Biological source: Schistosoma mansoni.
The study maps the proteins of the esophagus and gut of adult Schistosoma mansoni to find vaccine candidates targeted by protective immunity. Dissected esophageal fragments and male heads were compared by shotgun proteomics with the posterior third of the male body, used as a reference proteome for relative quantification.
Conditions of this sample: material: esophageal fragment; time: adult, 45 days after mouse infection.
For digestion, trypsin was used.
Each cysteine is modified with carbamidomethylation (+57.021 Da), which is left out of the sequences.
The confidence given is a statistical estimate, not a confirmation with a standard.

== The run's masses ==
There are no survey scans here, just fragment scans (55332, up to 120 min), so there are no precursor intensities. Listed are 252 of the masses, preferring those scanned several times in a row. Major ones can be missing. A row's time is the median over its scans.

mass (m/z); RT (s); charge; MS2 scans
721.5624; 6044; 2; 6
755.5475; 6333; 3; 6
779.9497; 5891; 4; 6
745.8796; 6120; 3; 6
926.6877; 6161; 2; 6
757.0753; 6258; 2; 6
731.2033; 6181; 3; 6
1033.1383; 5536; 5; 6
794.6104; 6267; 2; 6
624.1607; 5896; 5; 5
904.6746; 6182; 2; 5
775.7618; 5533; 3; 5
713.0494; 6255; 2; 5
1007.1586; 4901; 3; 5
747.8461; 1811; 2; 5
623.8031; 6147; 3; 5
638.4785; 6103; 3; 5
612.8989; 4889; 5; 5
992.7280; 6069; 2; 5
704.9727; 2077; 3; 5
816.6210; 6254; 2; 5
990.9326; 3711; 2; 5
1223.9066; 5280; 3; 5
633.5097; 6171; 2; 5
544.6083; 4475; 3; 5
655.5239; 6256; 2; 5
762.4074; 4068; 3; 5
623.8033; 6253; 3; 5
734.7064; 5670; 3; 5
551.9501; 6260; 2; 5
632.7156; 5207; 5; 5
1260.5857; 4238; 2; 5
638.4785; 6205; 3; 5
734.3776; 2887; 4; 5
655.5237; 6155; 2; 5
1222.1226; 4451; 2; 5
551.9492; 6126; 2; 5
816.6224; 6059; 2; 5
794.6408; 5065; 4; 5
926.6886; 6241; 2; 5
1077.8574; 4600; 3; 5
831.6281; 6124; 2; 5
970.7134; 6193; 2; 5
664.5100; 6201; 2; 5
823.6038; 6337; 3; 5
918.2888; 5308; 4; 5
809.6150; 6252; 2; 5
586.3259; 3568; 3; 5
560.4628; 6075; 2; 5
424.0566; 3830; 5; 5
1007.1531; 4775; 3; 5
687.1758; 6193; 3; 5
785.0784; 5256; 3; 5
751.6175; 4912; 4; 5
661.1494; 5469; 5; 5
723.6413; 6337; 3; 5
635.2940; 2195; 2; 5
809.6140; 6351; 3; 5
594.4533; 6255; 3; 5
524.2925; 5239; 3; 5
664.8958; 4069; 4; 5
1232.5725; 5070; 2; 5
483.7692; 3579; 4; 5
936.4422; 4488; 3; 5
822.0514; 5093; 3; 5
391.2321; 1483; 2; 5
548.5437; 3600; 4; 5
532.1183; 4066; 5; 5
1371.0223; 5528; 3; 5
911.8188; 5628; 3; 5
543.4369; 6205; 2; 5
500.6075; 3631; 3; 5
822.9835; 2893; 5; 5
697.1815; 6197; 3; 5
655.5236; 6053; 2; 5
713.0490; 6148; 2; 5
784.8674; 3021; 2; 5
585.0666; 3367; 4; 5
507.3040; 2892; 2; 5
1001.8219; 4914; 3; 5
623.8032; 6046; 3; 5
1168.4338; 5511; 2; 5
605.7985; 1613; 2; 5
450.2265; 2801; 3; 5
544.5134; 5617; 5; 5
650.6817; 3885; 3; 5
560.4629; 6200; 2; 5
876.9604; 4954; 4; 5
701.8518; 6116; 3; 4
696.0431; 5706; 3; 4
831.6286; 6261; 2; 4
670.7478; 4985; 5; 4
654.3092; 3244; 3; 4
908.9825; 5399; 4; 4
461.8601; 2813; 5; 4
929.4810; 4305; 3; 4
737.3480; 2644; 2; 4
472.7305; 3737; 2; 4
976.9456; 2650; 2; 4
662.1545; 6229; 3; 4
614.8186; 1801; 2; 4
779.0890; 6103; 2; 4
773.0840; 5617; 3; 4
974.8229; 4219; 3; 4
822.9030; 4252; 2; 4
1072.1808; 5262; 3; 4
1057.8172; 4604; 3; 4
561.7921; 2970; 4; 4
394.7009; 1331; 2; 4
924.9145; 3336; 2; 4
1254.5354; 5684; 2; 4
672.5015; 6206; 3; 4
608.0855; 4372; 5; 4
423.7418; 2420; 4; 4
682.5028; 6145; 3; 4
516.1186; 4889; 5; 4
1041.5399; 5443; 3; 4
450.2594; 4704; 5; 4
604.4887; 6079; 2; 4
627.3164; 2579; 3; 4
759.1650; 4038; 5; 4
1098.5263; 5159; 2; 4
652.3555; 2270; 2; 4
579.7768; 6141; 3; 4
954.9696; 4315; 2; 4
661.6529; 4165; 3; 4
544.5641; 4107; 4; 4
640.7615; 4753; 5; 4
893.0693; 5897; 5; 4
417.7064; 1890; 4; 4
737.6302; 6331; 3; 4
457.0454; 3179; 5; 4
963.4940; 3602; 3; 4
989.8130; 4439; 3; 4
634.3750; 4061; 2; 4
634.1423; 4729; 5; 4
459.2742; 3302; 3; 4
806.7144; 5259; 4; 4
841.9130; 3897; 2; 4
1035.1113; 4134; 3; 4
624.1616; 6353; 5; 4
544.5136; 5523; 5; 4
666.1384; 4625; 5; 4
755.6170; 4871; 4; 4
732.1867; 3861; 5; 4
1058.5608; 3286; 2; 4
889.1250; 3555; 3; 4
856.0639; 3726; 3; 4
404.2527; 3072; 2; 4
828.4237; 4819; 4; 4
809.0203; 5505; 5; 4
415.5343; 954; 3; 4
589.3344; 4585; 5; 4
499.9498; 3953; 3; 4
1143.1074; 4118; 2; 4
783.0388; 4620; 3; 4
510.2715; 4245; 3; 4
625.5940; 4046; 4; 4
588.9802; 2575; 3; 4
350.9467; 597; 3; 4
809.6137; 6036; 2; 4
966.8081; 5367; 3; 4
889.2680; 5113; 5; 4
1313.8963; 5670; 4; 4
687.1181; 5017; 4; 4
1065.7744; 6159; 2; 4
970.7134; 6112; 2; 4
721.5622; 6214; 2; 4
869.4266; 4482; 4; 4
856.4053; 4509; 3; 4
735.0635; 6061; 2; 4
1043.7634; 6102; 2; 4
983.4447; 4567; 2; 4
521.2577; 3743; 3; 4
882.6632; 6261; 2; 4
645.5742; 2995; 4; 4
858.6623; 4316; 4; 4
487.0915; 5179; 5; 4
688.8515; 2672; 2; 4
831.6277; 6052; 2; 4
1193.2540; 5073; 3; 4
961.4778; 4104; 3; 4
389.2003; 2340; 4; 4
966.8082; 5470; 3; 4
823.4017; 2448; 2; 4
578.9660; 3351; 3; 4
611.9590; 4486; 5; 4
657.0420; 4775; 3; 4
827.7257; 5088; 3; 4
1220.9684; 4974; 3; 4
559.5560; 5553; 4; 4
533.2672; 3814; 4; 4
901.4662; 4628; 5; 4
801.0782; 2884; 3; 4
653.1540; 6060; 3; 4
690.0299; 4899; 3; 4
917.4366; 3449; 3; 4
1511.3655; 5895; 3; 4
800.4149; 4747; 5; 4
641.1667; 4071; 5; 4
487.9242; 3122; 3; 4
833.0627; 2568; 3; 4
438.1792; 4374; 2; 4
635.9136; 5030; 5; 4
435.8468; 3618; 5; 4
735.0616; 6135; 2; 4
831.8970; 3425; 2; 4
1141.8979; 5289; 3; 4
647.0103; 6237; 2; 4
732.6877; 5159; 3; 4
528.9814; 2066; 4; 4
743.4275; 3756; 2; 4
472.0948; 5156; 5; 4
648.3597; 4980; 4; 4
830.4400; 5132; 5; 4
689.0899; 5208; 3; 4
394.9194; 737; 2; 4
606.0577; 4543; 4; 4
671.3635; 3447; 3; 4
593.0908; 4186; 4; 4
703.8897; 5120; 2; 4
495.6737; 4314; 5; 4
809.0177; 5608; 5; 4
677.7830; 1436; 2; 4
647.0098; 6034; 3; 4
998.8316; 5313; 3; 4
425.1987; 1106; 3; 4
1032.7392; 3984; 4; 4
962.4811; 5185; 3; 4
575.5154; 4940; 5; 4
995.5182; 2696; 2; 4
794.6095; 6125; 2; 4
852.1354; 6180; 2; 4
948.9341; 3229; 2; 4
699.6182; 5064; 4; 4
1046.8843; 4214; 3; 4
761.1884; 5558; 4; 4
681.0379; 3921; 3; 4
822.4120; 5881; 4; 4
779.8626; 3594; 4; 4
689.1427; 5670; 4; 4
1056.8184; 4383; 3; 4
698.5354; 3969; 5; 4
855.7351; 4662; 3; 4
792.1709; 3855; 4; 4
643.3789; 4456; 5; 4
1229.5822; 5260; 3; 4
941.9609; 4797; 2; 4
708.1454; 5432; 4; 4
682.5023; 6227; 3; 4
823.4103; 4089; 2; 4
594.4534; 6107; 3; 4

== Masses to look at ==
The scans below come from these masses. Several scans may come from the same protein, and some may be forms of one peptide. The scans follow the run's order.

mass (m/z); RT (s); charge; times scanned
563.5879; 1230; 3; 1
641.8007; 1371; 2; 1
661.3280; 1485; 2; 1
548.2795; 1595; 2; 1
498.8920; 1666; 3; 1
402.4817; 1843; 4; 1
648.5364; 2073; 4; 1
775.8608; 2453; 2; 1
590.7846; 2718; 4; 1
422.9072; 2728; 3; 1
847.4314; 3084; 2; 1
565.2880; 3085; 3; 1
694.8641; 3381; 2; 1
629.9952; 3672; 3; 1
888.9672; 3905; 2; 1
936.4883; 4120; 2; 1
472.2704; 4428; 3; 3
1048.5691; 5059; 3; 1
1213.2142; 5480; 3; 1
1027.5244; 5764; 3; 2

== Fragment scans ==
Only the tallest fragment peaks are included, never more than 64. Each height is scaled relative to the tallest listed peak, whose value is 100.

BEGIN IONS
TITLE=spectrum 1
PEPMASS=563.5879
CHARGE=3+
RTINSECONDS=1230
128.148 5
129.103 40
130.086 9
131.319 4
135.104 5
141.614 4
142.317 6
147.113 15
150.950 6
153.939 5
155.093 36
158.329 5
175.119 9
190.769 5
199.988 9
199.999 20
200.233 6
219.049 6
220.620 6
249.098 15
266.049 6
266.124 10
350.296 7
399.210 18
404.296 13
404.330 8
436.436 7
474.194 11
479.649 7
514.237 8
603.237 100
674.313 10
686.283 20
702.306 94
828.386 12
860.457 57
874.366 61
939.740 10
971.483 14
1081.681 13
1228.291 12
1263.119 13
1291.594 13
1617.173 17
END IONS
Leading candidate: RSDDEVISTGDDHSR [near certain, 99%]
Source protein: AB hydrolase-1 domain-containing protein (A0A5K4F2F0)
Peaks accounted for: 175.119: y1, 399.210: y3, 474.194: b4, 514.237: y4, 603.237: b5, 674.313: a6, 686.283: y6, 702.306: b6, 874.366: y8

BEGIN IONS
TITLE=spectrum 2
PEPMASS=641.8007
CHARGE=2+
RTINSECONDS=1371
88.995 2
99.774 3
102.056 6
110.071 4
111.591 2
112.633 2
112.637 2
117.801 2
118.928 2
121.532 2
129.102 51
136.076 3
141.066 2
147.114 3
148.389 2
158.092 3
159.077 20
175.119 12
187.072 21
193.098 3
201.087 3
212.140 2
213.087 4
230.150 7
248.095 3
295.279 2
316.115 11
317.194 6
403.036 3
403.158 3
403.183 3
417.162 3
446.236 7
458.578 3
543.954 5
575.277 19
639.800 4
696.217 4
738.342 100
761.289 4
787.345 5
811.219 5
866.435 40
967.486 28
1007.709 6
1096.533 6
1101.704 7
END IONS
Leading candidate: DAETKYEEAAR [near certain, 99%]
Source protein: Tropomyosin II isoform 3 (G4VN78)
Peaks accounted for: 102.056: E immonium, 136.076: Y immonium, 158.092: y1-NH3, 159.077: a2, 175.119: y1, 187.072: b2, 201.087: AE internal, 212.140: TK-H2O internal, 230.150: TK internal, 316.115: b3, 317.194: y3, 417.162: b4, 446.236: y4, 575.277: y5, 738.342: y6, 866.435: y7, 967.486: y8, 1096.533: y9

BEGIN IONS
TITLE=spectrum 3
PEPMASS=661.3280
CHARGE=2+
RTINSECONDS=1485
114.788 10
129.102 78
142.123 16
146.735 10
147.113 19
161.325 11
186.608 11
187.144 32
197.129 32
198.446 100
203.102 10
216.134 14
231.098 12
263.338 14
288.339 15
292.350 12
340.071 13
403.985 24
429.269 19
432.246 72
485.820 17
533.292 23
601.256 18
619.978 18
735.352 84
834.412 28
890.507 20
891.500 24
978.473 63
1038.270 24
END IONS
Leading candidate: LTEGSVSDTPSTK [near certain, 99%]
Source protein: Supervillin (A0A5K4F3P0)
Peaks accounted for: 129.102: y1-H2O, 147.113: y1, 187.144: a2, 197.129: b2-H2O, 203.102: TE-CO internal, 231.098: TE internal, 432.246: y4, 533.292: y5, 735.352: y7, 834.412: y8, 978.473: y10

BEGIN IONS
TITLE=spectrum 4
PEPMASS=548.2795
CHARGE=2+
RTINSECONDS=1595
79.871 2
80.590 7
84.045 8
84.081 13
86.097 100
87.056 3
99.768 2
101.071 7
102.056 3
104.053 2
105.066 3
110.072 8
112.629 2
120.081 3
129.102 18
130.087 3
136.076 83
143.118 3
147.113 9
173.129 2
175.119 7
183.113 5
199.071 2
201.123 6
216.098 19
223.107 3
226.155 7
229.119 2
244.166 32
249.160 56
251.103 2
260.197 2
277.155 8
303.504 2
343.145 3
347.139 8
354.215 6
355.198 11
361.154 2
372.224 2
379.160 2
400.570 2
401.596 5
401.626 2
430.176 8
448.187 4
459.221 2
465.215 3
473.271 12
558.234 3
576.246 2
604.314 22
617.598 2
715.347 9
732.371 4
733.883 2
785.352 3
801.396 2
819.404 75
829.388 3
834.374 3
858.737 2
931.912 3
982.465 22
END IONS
Leading candidate: IYSQMTQPK [near certain, 99%]
Source protein: Putative nadh-plastoquinone oxidoreductase (G4V5Q1)
Peaks accounted for: 84.045: Q-NH3 immonium, 84.081: K-NH3 immonium, 86.097: L/I immonium, 101.071: Q immonium, 104.053: M immonium, 129.102: y1-H2O, 130.087: y1-NH3, 136.076: Y immonium, 147.113: y1, 216.098: SQ internal, 223.107: YS-CO internal, 226.155: y2-H2O, 244.166: y2, 249.160: a2, 251.103: YS internal, 277.155: b2, 343.145: QMT-H2O internal, 347.139: SQM internal, 354.215: y3-H2O, 355.198: y3-NH3, 361.154: QMT internal, 372.224: y3, 379.160: YSQ internal, 448.187: SQMT internal, 473.271: y4, 604.314: y5, 715.347: y6-NH3, 732.371: y6, 801.396: y7-H2O, 819.404: y7, 834.374: b7-H2O, 982.465: y8

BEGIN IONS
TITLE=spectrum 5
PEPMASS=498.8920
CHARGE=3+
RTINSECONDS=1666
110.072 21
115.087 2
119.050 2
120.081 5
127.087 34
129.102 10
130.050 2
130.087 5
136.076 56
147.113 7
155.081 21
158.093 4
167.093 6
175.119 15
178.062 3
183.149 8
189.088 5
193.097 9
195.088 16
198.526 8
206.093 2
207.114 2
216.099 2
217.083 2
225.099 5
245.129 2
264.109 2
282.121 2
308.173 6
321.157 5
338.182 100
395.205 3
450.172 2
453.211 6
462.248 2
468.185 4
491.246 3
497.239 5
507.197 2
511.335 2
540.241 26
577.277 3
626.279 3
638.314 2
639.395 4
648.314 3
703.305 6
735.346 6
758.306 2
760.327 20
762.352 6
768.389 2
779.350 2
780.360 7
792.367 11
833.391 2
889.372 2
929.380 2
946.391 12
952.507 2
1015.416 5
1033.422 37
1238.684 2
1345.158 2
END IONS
Leading candidate: GPIGHSGEGYSDYR [near certain, 99%]
Source protein: Putative heterogeneous nuclear ribonucleoprotein (Hnrnp) (A0A3Q0KU69)
Peaks accounted for: 110.072: H immonium, 127.087: a2, 136.076: Y immonium, 155.081: b2, 158.093: y1-NH3, 167.093: GH-CO internal, 175.119: y1, 195.088: GH internal, 225.099: HS internal, 264.109: GHS-H2O internal, 282.121: GHS internal, 308.173: IGH internal, 321.157: y2-NH3, 338.182: y2, 395.205: IGHS internal, 453.211: y3, 462.248: b5, 540.241: y4, 703.305: y5, 735.346: b8, 760.327: y6, 792.367: b9, 889.372: y7, 946.391: y8, 1015.416: y9-H2O, 1033.422: y9

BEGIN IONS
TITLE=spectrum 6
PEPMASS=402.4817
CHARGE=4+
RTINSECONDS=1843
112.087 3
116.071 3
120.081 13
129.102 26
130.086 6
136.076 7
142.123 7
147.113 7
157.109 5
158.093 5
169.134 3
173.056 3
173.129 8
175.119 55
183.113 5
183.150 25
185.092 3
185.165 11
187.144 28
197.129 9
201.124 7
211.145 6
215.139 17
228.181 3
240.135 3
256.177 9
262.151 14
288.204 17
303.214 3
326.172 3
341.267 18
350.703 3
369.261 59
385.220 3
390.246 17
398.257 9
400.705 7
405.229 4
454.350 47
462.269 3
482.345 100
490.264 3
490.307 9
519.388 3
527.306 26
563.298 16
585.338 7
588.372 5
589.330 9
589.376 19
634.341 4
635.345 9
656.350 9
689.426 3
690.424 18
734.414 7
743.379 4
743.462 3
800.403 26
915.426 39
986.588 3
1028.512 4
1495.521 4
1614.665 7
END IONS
Leading candidate: RVLLPIDGSEHSKR [near certain, 99%]
Source protein: Putative universal stress protein (A0A3Q0KE02)
Peaks accounted for: 112.087: R-NH3 immonium, 120.081: b2-NH3 2+, 157.109: y1-H2O, 158.093: y1-NH3, 173.056: DG internal, 175.119: y1, 183.150: LP-CO internal, 211.145: LP internal, 228.181: a2, 256.177: b2, 303.214: y2, 326.172: PID internal, 341.267: a3, 369.261: b3, 390.246: y3, 400.705: y7 2+, 454.350: a4, 482.345: b4, 527.306: y4, 656.350: y5, 743.379: y6, 800.403: y7, 915.426: y8, 1028.512: y9

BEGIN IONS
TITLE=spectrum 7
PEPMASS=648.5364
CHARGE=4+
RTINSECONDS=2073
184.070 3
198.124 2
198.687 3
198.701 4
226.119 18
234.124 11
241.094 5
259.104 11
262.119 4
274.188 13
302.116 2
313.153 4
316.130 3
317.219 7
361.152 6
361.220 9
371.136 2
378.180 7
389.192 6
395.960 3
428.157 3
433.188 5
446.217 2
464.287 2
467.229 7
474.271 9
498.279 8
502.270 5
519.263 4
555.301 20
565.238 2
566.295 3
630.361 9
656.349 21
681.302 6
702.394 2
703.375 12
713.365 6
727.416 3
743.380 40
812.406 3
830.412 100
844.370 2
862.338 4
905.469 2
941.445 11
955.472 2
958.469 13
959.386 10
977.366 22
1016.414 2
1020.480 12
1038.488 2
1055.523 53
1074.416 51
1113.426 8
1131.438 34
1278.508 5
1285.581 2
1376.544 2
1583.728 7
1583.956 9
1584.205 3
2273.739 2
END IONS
Leading candidate: GSNFGPPGHYEYDDPQSSTGHSVR [very likely, 90%]
Source protein: Putative heterogeneous nuclear ribonucleoprotein (Hnrnp) (A0A3Q0KU69)
Peaks accounted for: 198.124: PQ-CO internal, 226.119: PQ internal, 234.124: NF-CO internal, 241.094: b3-H2O, 259.104: b3, 262.119: NF internal, 274.188: y2, 313.153: PQS internal, 361.220: y3, 389.192: PPGH internal, 498.279: y4, 519.263: y10-H2O 2+, 555.301: y5, 656.349: y6, 681.302: PPGHYE internal, 743.380: y7, 812.406: y8-H2O, 830.412: y8, 941.445: y9-NH3, 958.469: y9, 959.386: b18-H2O 2+, 1038.488: y10-NH3, 1055.523: y10, 1285.581: y12

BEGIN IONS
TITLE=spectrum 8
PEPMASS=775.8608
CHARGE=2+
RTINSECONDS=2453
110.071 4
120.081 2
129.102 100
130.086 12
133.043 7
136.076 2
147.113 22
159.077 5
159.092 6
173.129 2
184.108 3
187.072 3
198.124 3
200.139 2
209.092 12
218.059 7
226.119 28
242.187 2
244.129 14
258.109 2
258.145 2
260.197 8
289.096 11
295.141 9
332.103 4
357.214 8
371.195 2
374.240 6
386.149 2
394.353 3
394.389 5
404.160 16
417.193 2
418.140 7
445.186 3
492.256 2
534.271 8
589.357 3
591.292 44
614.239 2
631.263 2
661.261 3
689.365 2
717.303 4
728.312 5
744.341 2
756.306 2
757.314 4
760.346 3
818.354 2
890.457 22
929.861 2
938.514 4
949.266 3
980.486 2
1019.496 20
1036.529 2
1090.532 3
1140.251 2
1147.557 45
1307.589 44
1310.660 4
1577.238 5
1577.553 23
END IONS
Leading candidate: DKCGAELWGCNIK [near certain, 99%]
Source protein: Venom protein (G4VNL7)
Peaks accounted for: 129.102: y1-H2O, 130.086: y1-NH3, 133.043: C(cam) immonium, 147.113: y1, 159.092: W immonium, 218.059: CG internal, 226.119: b2-H2O, 242.187: y2-H2O, 244.129: b2, 258.109: GAE internal, 260.197: y2, 289.096: CGA internal, 332.103: GCN internal, 357.214: y3-NH3, 371.195: GAEL internal, 374.240: y3, 386.149: b3-H2O, 404.160: b3, 417.193: KCGA internal, 418.140: CGAE internal, 445.186: GCNI internal, 534.271: y4, 591.292: y5, 661.261: b6, 757.314: b7-NH3, 760.346: y6-NH3, 890.457: y7, 1019.496: y8, 1090.532: y9, 1147.557: y10, 1307.589: y11

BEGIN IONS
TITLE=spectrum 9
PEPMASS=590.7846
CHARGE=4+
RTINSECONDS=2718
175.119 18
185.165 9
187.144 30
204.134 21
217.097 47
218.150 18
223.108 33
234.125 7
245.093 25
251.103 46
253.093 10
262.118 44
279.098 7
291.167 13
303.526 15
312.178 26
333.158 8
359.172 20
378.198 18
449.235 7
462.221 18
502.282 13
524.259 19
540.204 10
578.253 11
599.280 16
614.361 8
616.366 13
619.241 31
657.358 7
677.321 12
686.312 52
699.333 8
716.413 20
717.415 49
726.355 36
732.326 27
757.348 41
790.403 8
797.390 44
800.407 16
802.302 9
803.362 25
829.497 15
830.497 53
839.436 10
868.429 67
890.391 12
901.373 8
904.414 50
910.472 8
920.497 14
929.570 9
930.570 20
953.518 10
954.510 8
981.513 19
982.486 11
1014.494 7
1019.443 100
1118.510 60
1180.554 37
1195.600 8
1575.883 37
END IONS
Leading candidate: FNAANRPTGEAIVDFASHDEAK [very likely, 90%]
Source protein: Putative heterogeneous nuclear ribonucleoprotein (Hnrnp) (A0A3Q0KU69)
Peaks accounted for: 218.150: y2, 234.125: a2, 245.093: b2-NH3, 262.118: b2, 333.158: b3, 462.221: y4, 599.280: y5, 686.312: y6, 757.348: y7, 904.414: y8, 1014.494: y19 2+, 1019.443: y9, 1118.510: y10

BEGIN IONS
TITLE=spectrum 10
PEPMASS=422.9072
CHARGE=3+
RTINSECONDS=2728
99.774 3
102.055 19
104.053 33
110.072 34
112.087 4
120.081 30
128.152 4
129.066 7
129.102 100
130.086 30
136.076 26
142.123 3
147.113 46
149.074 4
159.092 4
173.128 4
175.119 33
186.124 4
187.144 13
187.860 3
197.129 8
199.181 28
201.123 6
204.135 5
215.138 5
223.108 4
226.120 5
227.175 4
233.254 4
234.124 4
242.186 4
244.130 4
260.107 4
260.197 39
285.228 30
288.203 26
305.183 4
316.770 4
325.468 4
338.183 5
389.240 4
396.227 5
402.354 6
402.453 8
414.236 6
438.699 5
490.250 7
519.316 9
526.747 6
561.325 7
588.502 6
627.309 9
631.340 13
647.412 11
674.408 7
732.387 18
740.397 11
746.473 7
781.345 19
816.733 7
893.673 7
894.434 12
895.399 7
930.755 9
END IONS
Leading candidate: ILGDKLHDDLK [near certain, 99%]
Source protein: Putative universal stress protein (A0A3Q0KE02)
Peaks accounted for: 110.072: H immonium, 129.102: y1-H2O, 130.086: y1-NH3, 147.113: y1, 199.181: a2, 227.175: b2, 242.186: y2-H2O, 260.197: y2, 389.240: b7 2+, 414.236: LGDK internal, 490.250: y4, 627.309: y5, 740.397: y6

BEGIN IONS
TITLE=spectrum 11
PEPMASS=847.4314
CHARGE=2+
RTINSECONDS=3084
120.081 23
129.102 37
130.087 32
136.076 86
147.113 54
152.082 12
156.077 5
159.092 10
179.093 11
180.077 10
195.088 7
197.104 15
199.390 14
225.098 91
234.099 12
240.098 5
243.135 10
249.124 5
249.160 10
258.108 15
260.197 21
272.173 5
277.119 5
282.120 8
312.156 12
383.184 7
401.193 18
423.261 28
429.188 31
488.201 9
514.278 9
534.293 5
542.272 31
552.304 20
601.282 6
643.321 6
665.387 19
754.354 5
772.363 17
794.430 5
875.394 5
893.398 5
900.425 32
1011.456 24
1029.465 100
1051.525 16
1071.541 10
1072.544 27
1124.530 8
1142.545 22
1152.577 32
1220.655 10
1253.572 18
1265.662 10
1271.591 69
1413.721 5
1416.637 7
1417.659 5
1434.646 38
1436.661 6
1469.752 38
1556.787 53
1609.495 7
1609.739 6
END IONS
Leading candidate: HSGFLTEQEIEYIK [very likely, 90%]
Source protein: Venom protein (G4VNL7)
Peaks accounted for: 120.081: F immonium, 129.102: y1-H2O, 130.087: y1-NH3, 136.076: Y immonium, 147.113: y1, 197.104: a2, 225.098: b2, 240.098: EQ-H2O internal, 243.135: EI internal, 258.108: EQ internal, 260.197: y2, 282.120: b3, 401.193: a4, 423.261: y3, 429.188: b4, 488.201: TEQE internal, 514.278: a5, 534.293: y4-H2O, 542.272: b5, 552.304: y4, 643.321: b6, 665.387: y5, 754.354: b7-H2O, 772.363: b7, 794.430: y6, 900.425: b8, 1011.456: b9-H2O, 1029.465: b9, 1051.525: y8, 1124.530: b10-H2O, 1142.545: b10, 1152.577: y9, 1253.572: b11-H2O, 1265.662: y10, 1271.591: b11, 1416.637: b12-H2O, 1434.646: b12, 1469.752: y12, 1556.787: y13

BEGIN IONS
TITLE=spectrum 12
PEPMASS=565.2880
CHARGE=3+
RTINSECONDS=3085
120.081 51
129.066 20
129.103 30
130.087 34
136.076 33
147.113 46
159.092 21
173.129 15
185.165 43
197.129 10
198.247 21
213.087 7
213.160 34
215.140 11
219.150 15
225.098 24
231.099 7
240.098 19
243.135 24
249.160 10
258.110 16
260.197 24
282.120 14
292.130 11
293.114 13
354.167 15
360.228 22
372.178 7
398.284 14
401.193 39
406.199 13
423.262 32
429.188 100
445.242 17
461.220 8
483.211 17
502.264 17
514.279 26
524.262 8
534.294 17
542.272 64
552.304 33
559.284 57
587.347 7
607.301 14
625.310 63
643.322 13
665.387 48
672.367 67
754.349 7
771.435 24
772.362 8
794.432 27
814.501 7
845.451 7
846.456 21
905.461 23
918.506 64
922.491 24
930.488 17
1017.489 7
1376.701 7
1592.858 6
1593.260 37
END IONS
The same neutral mass as scan 11, at another charge and at about the same time. The peaks in common include scan 11's b6, b7, y1, y2, y3, y4, y5 and y6.
Leading candidate: HSGFLTEQEIEYIK [near certain, 99%]
Source protein: Venom protein (G4VNL7)
Peaks accounted for: 120.081: F immonium, 129.103: y1-H2O, 130.087: y1-NH3, 136.076: Y immonium, 147.113: y1, 197.129: LT-H2O internal, 213.087: TE-H2O internal, 215.140: LT internal, 225.098: b2, 231.099: TE internal, 240.098: EQ-H2O internal, 243.135: EI internal, 258.110: EQ internal, 260.197: y2, 282.120: b3, 292.130: SGF internal, 293.114: EY internal, 354.167: EIE-H2O internal, 372.178: EIE internal, 401.193: a4, 406.199: IEY internal, 423.262: y3, 429.188: b4, 514.279: a5, 524.262: b5-H2O, 534.294: y4-H2O, 542.272: b5, 552.304: y4, 559.284: prec-H2O 3+, 625.310: b6-H2O, 643.322: b6, 665.387: y5, 754.349: b7-H2O, 772.362: b7, 794.432: y6, 905.461: y7-NH3, 922.491: y7
Another precursor seems to contribute: VIFVLGGPGSGK, 2+, precursor 565.83. Ions: 213.160: b2, 360.228: b3, 445.242: y5, 502.264: y6, 672.367: y8, 771.435: y9, 918.506: y10

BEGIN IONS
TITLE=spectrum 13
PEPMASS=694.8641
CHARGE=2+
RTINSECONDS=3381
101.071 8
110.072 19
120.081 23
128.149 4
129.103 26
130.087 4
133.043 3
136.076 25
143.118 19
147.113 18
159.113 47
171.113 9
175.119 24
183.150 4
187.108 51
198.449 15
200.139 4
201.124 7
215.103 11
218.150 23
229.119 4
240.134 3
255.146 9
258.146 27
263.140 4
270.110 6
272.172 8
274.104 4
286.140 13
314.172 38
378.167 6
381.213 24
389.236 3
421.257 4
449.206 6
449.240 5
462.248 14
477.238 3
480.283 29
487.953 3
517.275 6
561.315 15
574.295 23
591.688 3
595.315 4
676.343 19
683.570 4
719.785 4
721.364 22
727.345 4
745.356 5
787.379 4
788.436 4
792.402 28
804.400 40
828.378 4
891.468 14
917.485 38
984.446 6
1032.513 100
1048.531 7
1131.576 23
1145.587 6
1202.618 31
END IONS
Leading candidate: SVAVDIQDVTWR [near certain, 99%]
Source protein: Peptide-N(4)-(N-acetyl-beta-glucosaminyl)asparagine amidase (A0A3Q0KE68)
Peaks accounted for: 101.071: Q immonium, 143.118: VA-CO internal, 159.113: a2, 171.113: VA internal, 175.119: y1, 187.108: b2, 201.124: VT internal, 215.103: VD internal, 229.119: DI internal, 240.134: b3-H2O, 258.146: b3, 286.140: AVD internal, 462.248: y3, 561.315: y4, 676.343: y5, 787.379: y6-NH3, 804.400: y6, 917.485: y7, 1032.513: y8, 1131.576: y9, 1202.618: y10

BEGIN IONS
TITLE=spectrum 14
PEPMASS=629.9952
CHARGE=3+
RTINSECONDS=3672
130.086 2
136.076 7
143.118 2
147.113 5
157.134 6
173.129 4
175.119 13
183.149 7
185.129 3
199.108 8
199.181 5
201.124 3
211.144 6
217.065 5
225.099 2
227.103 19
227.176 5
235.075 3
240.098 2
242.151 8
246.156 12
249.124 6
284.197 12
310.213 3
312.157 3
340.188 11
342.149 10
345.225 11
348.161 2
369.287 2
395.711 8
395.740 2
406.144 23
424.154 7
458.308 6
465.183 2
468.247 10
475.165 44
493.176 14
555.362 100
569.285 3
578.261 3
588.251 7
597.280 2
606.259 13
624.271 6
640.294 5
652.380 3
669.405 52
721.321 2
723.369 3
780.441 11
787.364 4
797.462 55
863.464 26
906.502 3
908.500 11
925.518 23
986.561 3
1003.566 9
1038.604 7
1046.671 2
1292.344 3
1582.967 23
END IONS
Leading candidate: EFM[Oxidation]SLPELQQNPLVAR [near certain, 99%]
Source protein: Putative calcineurin B (G4VPT6)
Peaks accounted for: 173.129: SL-CO internal, 175.119: y1, 183.149: LP-CO internal, 199.108: PE-CO internal, 201.124: SL internal, 211.144: LP internal, 217.065: M[Oxidation]S-H2O internal, 227.103: PE internal, 235.075: M[Oxidation]S internal, 242.151: LQ internal, 246.156: y2, 249.124: a2, 284.197: LVA internal, 310.213: PLV internal, 340.188: LPE internal, 345.225: y3, 348.161: M[Oxidation]SL internal, 406.144: b3-H2O, 424.154: b3, 458.308: y4, 468.247: PELQ internal, 493.176: b4-H2O, 555.362: y5, 606.259: b5-H2O, 624.271: b5, 652.380: y6-NH3, 669.405: y6, 721.321: b6, 780.441: y7-NH3, 797.462: y7, 908.500: y8-NH3, 925.518: y8, 1038.604: y9

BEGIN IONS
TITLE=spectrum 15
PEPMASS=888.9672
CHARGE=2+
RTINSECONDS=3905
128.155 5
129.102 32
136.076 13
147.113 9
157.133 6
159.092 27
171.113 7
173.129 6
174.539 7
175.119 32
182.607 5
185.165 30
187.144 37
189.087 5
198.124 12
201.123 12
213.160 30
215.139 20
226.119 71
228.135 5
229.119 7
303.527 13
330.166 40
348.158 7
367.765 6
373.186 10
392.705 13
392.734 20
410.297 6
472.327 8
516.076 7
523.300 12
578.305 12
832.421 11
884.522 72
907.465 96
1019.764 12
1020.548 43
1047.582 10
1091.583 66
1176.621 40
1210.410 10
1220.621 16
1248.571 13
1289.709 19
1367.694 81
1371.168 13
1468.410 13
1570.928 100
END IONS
Leading candidate: IAPQFEALSIEFQQR [near certain, 99%]
Source protein: Peptide-N(4)-(N-acetyl-beta-glucosaminyl)asparagine amidase (A0A3Q0KE68)
Peaks accounted for: 157.133: a2, 175.119: y1, 330.166: SIE internal, 348.158: FEA internal, 373.186: PQF internal, 578.305: y4, 832.421: y14 2+, 907.465: y7, 1020.548: y8, 1091.583: y9, 1220.621: y10, 1367.694: y11

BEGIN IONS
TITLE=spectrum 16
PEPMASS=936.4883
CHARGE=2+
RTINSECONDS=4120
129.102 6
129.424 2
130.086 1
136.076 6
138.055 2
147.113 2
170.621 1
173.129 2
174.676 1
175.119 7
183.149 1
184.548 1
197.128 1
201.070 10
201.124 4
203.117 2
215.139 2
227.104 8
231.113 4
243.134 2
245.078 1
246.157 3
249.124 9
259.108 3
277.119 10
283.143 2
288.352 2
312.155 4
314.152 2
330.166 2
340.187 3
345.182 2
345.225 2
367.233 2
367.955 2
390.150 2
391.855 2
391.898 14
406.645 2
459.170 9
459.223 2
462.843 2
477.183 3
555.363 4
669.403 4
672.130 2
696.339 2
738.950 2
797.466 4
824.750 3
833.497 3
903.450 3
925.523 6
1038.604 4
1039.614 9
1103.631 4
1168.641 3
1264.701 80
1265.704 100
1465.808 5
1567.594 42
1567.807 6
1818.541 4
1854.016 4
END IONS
Compared with scan 14, the neutral mass is about 16.00 Da lighter. The peaks in common include that scan's y1, y2, y3, y5, y6, y7, y8 and y9.
Leading candidate: EFMSLPELQQNPLVAR [near certain, 99%]
Source protein: Putative calcineurin B (G4VPT6)
Peaks accounted for: 175.119: y1, 246.157: y2, 249.124: a2, 259.108: b2-H2O, 277.119: b2, 340.187: LPE internal, 345.225: y3, 390.150: b3-H2O, 477.183: b4-H2O, 555.363: y5, 669.403: y6, 797.466: y7, 925.523: y8, 1038.604: y9, 1264.701: y11, 1265.704: y11 iso1

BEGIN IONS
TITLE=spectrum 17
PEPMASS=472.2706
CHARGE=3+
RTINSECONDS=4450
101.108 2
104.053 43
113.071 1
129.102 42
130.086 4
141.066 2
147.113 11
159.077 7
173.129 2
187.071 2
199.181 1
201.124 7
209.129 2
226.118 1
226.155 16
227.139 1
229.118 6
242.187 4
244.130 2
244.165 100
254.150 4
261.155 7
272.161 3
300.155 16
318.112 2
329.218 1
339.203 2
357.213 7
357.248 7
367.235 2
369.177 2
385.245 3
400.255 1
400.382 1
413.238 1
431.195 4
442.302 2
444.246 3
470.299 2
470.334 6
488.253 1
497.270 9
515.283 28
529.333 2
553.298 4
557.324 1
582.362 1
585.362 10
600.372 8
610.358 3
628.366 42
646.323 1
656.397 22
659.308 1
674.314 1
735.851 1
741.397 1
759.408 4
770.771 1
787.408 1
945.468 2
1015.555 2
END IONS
Leading candidate: KDDKSSQIGVLPK [very likely, 90%]
Source protein: DNA polymerase (A0A5K4F2D0)
Peaks accounted for: 101.108: a1, 129.102: y1-H2O, 130.086: y1-NH3, 147.113: y1, 226.118: b2-H2O, 226.155: y2-H2O, 227.139: y2-NH3, 244.130: b2, 244.165: y2, 357.248: y3, 367.235: GVLP internal

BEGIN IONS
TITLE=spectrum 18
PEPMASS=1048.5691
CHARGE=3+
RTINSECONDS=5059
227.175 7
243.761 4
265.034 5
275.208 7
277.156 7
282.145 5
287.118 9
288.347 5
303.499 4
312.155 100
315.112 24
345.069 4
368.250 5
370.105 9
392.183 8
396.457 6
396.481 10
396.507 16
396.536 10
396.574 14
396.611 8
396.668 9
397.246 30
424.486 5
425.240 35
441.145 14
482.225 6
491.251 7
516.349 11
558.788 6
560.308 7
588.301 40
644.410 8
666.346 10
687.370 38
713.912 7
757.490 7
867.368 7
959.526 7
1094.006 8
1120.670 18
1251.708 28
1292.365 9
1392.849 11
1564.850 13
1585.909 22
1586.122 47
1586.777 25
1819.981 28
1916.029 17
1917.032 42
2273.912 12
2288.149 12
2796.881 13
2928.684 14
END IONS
Leading candidate: IIPVDIYVPGCPPSAEALMYSILQLQKK [very likely, 90%]
Source protein: Putative nadh-plastoquinone oxidoreductase (G4V5Q1)
Peaks accounted for: 227.175: b2, 275.208: y2, 282.145: PPS internal, 312.155: PVD internal, 315.112: PGC internal, 392.183: DIY internal, 425.240: IPVD internal, 482.225: PPSAE internal, 491.251: VDIY internal, 516.349: y4, 588.301: PVDIY internal, 644.410: y5, 687.370: PVDIYV internal, 757.490: y6, 1120.670: y9, 1251.708: y10, 1564.850: y13, 1819.981: y16, 1917.032: y17

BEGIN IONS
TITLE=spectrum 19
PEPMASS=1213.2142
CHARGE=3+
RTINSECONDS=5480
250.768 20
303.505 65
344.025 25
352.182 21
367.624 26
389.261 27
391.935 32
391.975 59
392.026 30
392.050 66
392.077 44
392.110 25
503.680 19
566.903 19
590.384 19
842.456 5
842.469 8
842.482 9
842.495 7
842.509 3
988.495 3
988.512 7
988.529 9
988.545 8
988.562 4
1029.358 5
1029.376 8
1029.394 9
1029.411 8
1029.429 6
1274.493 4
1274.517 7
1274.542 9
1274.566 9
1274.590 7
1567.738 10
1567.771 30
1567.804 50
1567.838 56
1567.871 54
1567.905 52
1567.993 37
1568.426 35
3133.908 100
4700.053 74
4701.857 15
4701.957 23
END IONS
Leading candidate: no reliable match

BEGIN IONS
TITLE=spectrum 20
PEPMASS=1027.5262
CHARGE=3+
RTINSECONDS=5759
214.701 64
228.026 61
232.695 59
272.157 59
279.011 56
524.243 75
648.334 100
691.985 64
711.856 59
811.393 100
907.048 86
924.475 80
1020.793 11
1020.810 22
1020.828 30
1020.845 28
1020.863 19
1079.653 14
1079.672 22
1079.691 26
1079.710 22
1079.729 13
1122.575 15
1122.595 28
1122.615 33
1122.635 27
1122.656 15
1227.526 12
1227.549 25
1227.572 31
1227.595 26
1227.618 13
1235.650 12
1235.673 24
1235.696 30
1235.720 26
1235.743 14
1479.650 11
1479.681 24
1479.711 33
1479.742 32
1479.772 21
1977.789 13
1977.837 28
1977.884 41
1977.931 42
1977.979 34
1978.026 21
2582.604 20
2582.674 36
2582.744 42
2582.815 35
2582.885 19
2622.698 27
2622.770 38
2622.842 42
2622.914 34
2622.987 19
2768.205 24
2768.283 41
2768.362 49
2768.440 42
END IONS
Leading candidate: LIGPQELIEELTDTTLSSSELYGSSLER [toss-up, 60%] or something else [toss-up, 40%]
Source protein: protein-tyrosine-phosphatase (A0A5K4FB45), if the peptide is right
Peaks accounted for: 648.334: y6, 811.393: y7, 924.475: y8, 1122.595: b10, 1227.595: y11, 1235.696: b11

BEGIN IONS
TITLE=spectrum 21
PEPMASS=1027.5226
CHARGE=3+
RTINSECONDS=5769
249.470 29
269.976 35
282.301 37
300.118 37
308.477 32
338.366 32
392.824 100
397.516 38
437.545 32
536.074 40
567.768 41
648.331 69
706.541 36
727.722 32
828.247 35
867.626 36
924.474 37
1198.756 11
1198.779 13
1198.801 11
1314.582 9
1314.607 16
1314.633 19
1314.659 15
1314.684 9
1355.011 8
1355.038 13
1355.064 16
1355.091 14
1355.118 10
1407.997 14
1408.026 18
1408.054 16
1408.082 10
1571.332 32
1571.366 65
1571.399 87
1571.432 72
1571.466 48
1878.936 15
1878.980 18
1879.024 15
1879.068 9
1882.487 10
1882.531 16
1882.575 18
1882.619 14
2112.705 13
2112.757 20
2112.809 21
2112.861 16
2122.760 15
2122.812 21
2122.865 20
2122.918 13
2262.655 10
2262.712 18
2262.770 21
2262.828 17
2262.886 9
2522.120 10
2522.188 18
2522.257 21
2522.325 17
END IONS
Leading candidate: LIGPQELIEELTDTTLSSSELYGSSLER [toss-up, 60%] or something else [toss-up, 40%]
Source protein: protein-tyrosine-phosphatase (A0A5K4FB45), if the peptide is right
Peaks accounted for: 648.331: y6, 924.474: y8, 1314.607: y12

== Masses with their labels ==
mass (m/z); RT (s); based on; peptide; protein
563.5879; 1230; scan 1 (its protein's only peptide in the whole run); RSDDEVISTGDDHSR; AB hydrolase-1 domain-containing protein (A0A5K4F2F0) (rests on one peptide)
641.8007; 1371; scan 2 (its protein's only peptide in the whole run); DAETKYEEAAR; Tropomyosin II isoform 3 (G4VN78) (rests on one peptide)
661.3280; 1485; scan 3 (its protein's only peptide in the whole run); LTEGSVSDTPSTK; Supervillin (A0A5K4F3P0) (rests on one peptide)
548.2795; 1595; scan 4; IYSQMTQPK; Putative nadh-plastoquinone oxidoreductase (G4V5Q1)
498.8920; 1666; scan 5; GPIGHSGEGYSDYR; Putative heterogeneous nuclear ribonucleoprotein (Hnrnp) (A0A3Q0KU69)
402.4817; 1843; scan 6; RVLLPIDGSEHSKR; Putative universal stress protein (A0A3Q0KE02)
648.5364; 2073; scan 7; GSNFGPPGHYEYDDPQSSTGHSVR; Putative heterogeneous nuclear ribonucleoprotein (Hnrnp) (A0A3Q0KU69)
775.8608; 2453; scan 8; DKCGAELWGCNIK; Venom protein (G4VNL7)
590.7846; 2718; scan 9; FNAANRPTGEAIVDFASHDEAK; Putative heterogeneous nuclear ribonucleoprotein (Hnrnp) (A0A3Q0KU69)
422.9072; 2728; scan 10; ILGDKLHDDLK; Putative universal stress protein (A0A3Q0KE02)
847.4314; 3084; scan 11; HSGFLTEQEIEYIK; Venom protein (G4VNL7)
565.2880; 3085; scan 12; HSGFLTEQEIEYIK; Venom protein (G4VNL7)
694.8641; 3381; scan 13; SVAVDIQDVTWR; Peptide-N(4)-(N-acetyl-beta-glucosaminyl)asparagine amidase (A0A3Q0KE68)
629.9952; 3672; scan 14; EFM[Oxidation]SLPELQQNPLVAR; Putative calcineurin B (G4VPT6)
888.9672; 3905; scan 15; IAPQFEALSIEFQQR; Peptide-N(4)-(N-acetyl-beta-glucosaminyl)asparagine amidase (A0A3Q0KE68)
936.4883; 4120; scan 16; EFMSLPELQQNPLVAR; Putative calcineurin B (G4VPT6)
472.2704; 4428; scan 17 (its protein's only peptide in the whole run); KDDKSSQIGVLPK; DNA polymerase (A0A5K4F2D0) (rests on one peptide)
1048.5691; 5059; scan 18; IIPVDIYVPGCPPSAEALMYSILQLQKK; Putative nadh-plastoquinone oxidoreductase (G4V5Q1)
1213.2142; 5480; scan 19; unassigned; -
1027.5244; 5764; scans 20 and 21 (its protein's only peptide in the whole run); LIGPQELIEELTDTTLSSSELYGSSLER (uncertain); protein-tyrosine-phosphatase (A0A5K4FB45), if the peptide is right (rests on one peptide)

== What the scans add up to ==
- Scans 4 and 18: 2 peptides of Putative nadh-plastoquinone oxidoreductase (G4V5Q1). These scans cover residues 131-139 and 167-194 of its 207 residues.
- Scans 5, 7 and 9: 3 peptides of Putative heterogeneous nuclear ribonucleoprotein (Hnrnp) (A0A3Q0KU69). These scans cover residues 277-300, 329-350 and 452-465 of its 472 residues.
- Scans 6 and 10: 2 peptides of Putative universal stress protein (A0A3Q0KE02). These scans cover residues 8-21 and 79-89 of its 160 residues.
- Scans 8, 11 and 12: 2 peptides of Venom protein (G4VNL7). These scans cover residues 94-106 and 109-122 of its 134 residues.
- Scans 13 and 15: 2 peptides of Peptide-N(4)-(N-acetyl-beta-glucosaminyl)asparagine amidase (A0A3Q0KE68). These scans cover residues 39-53 and 460-471 of its 825 residues.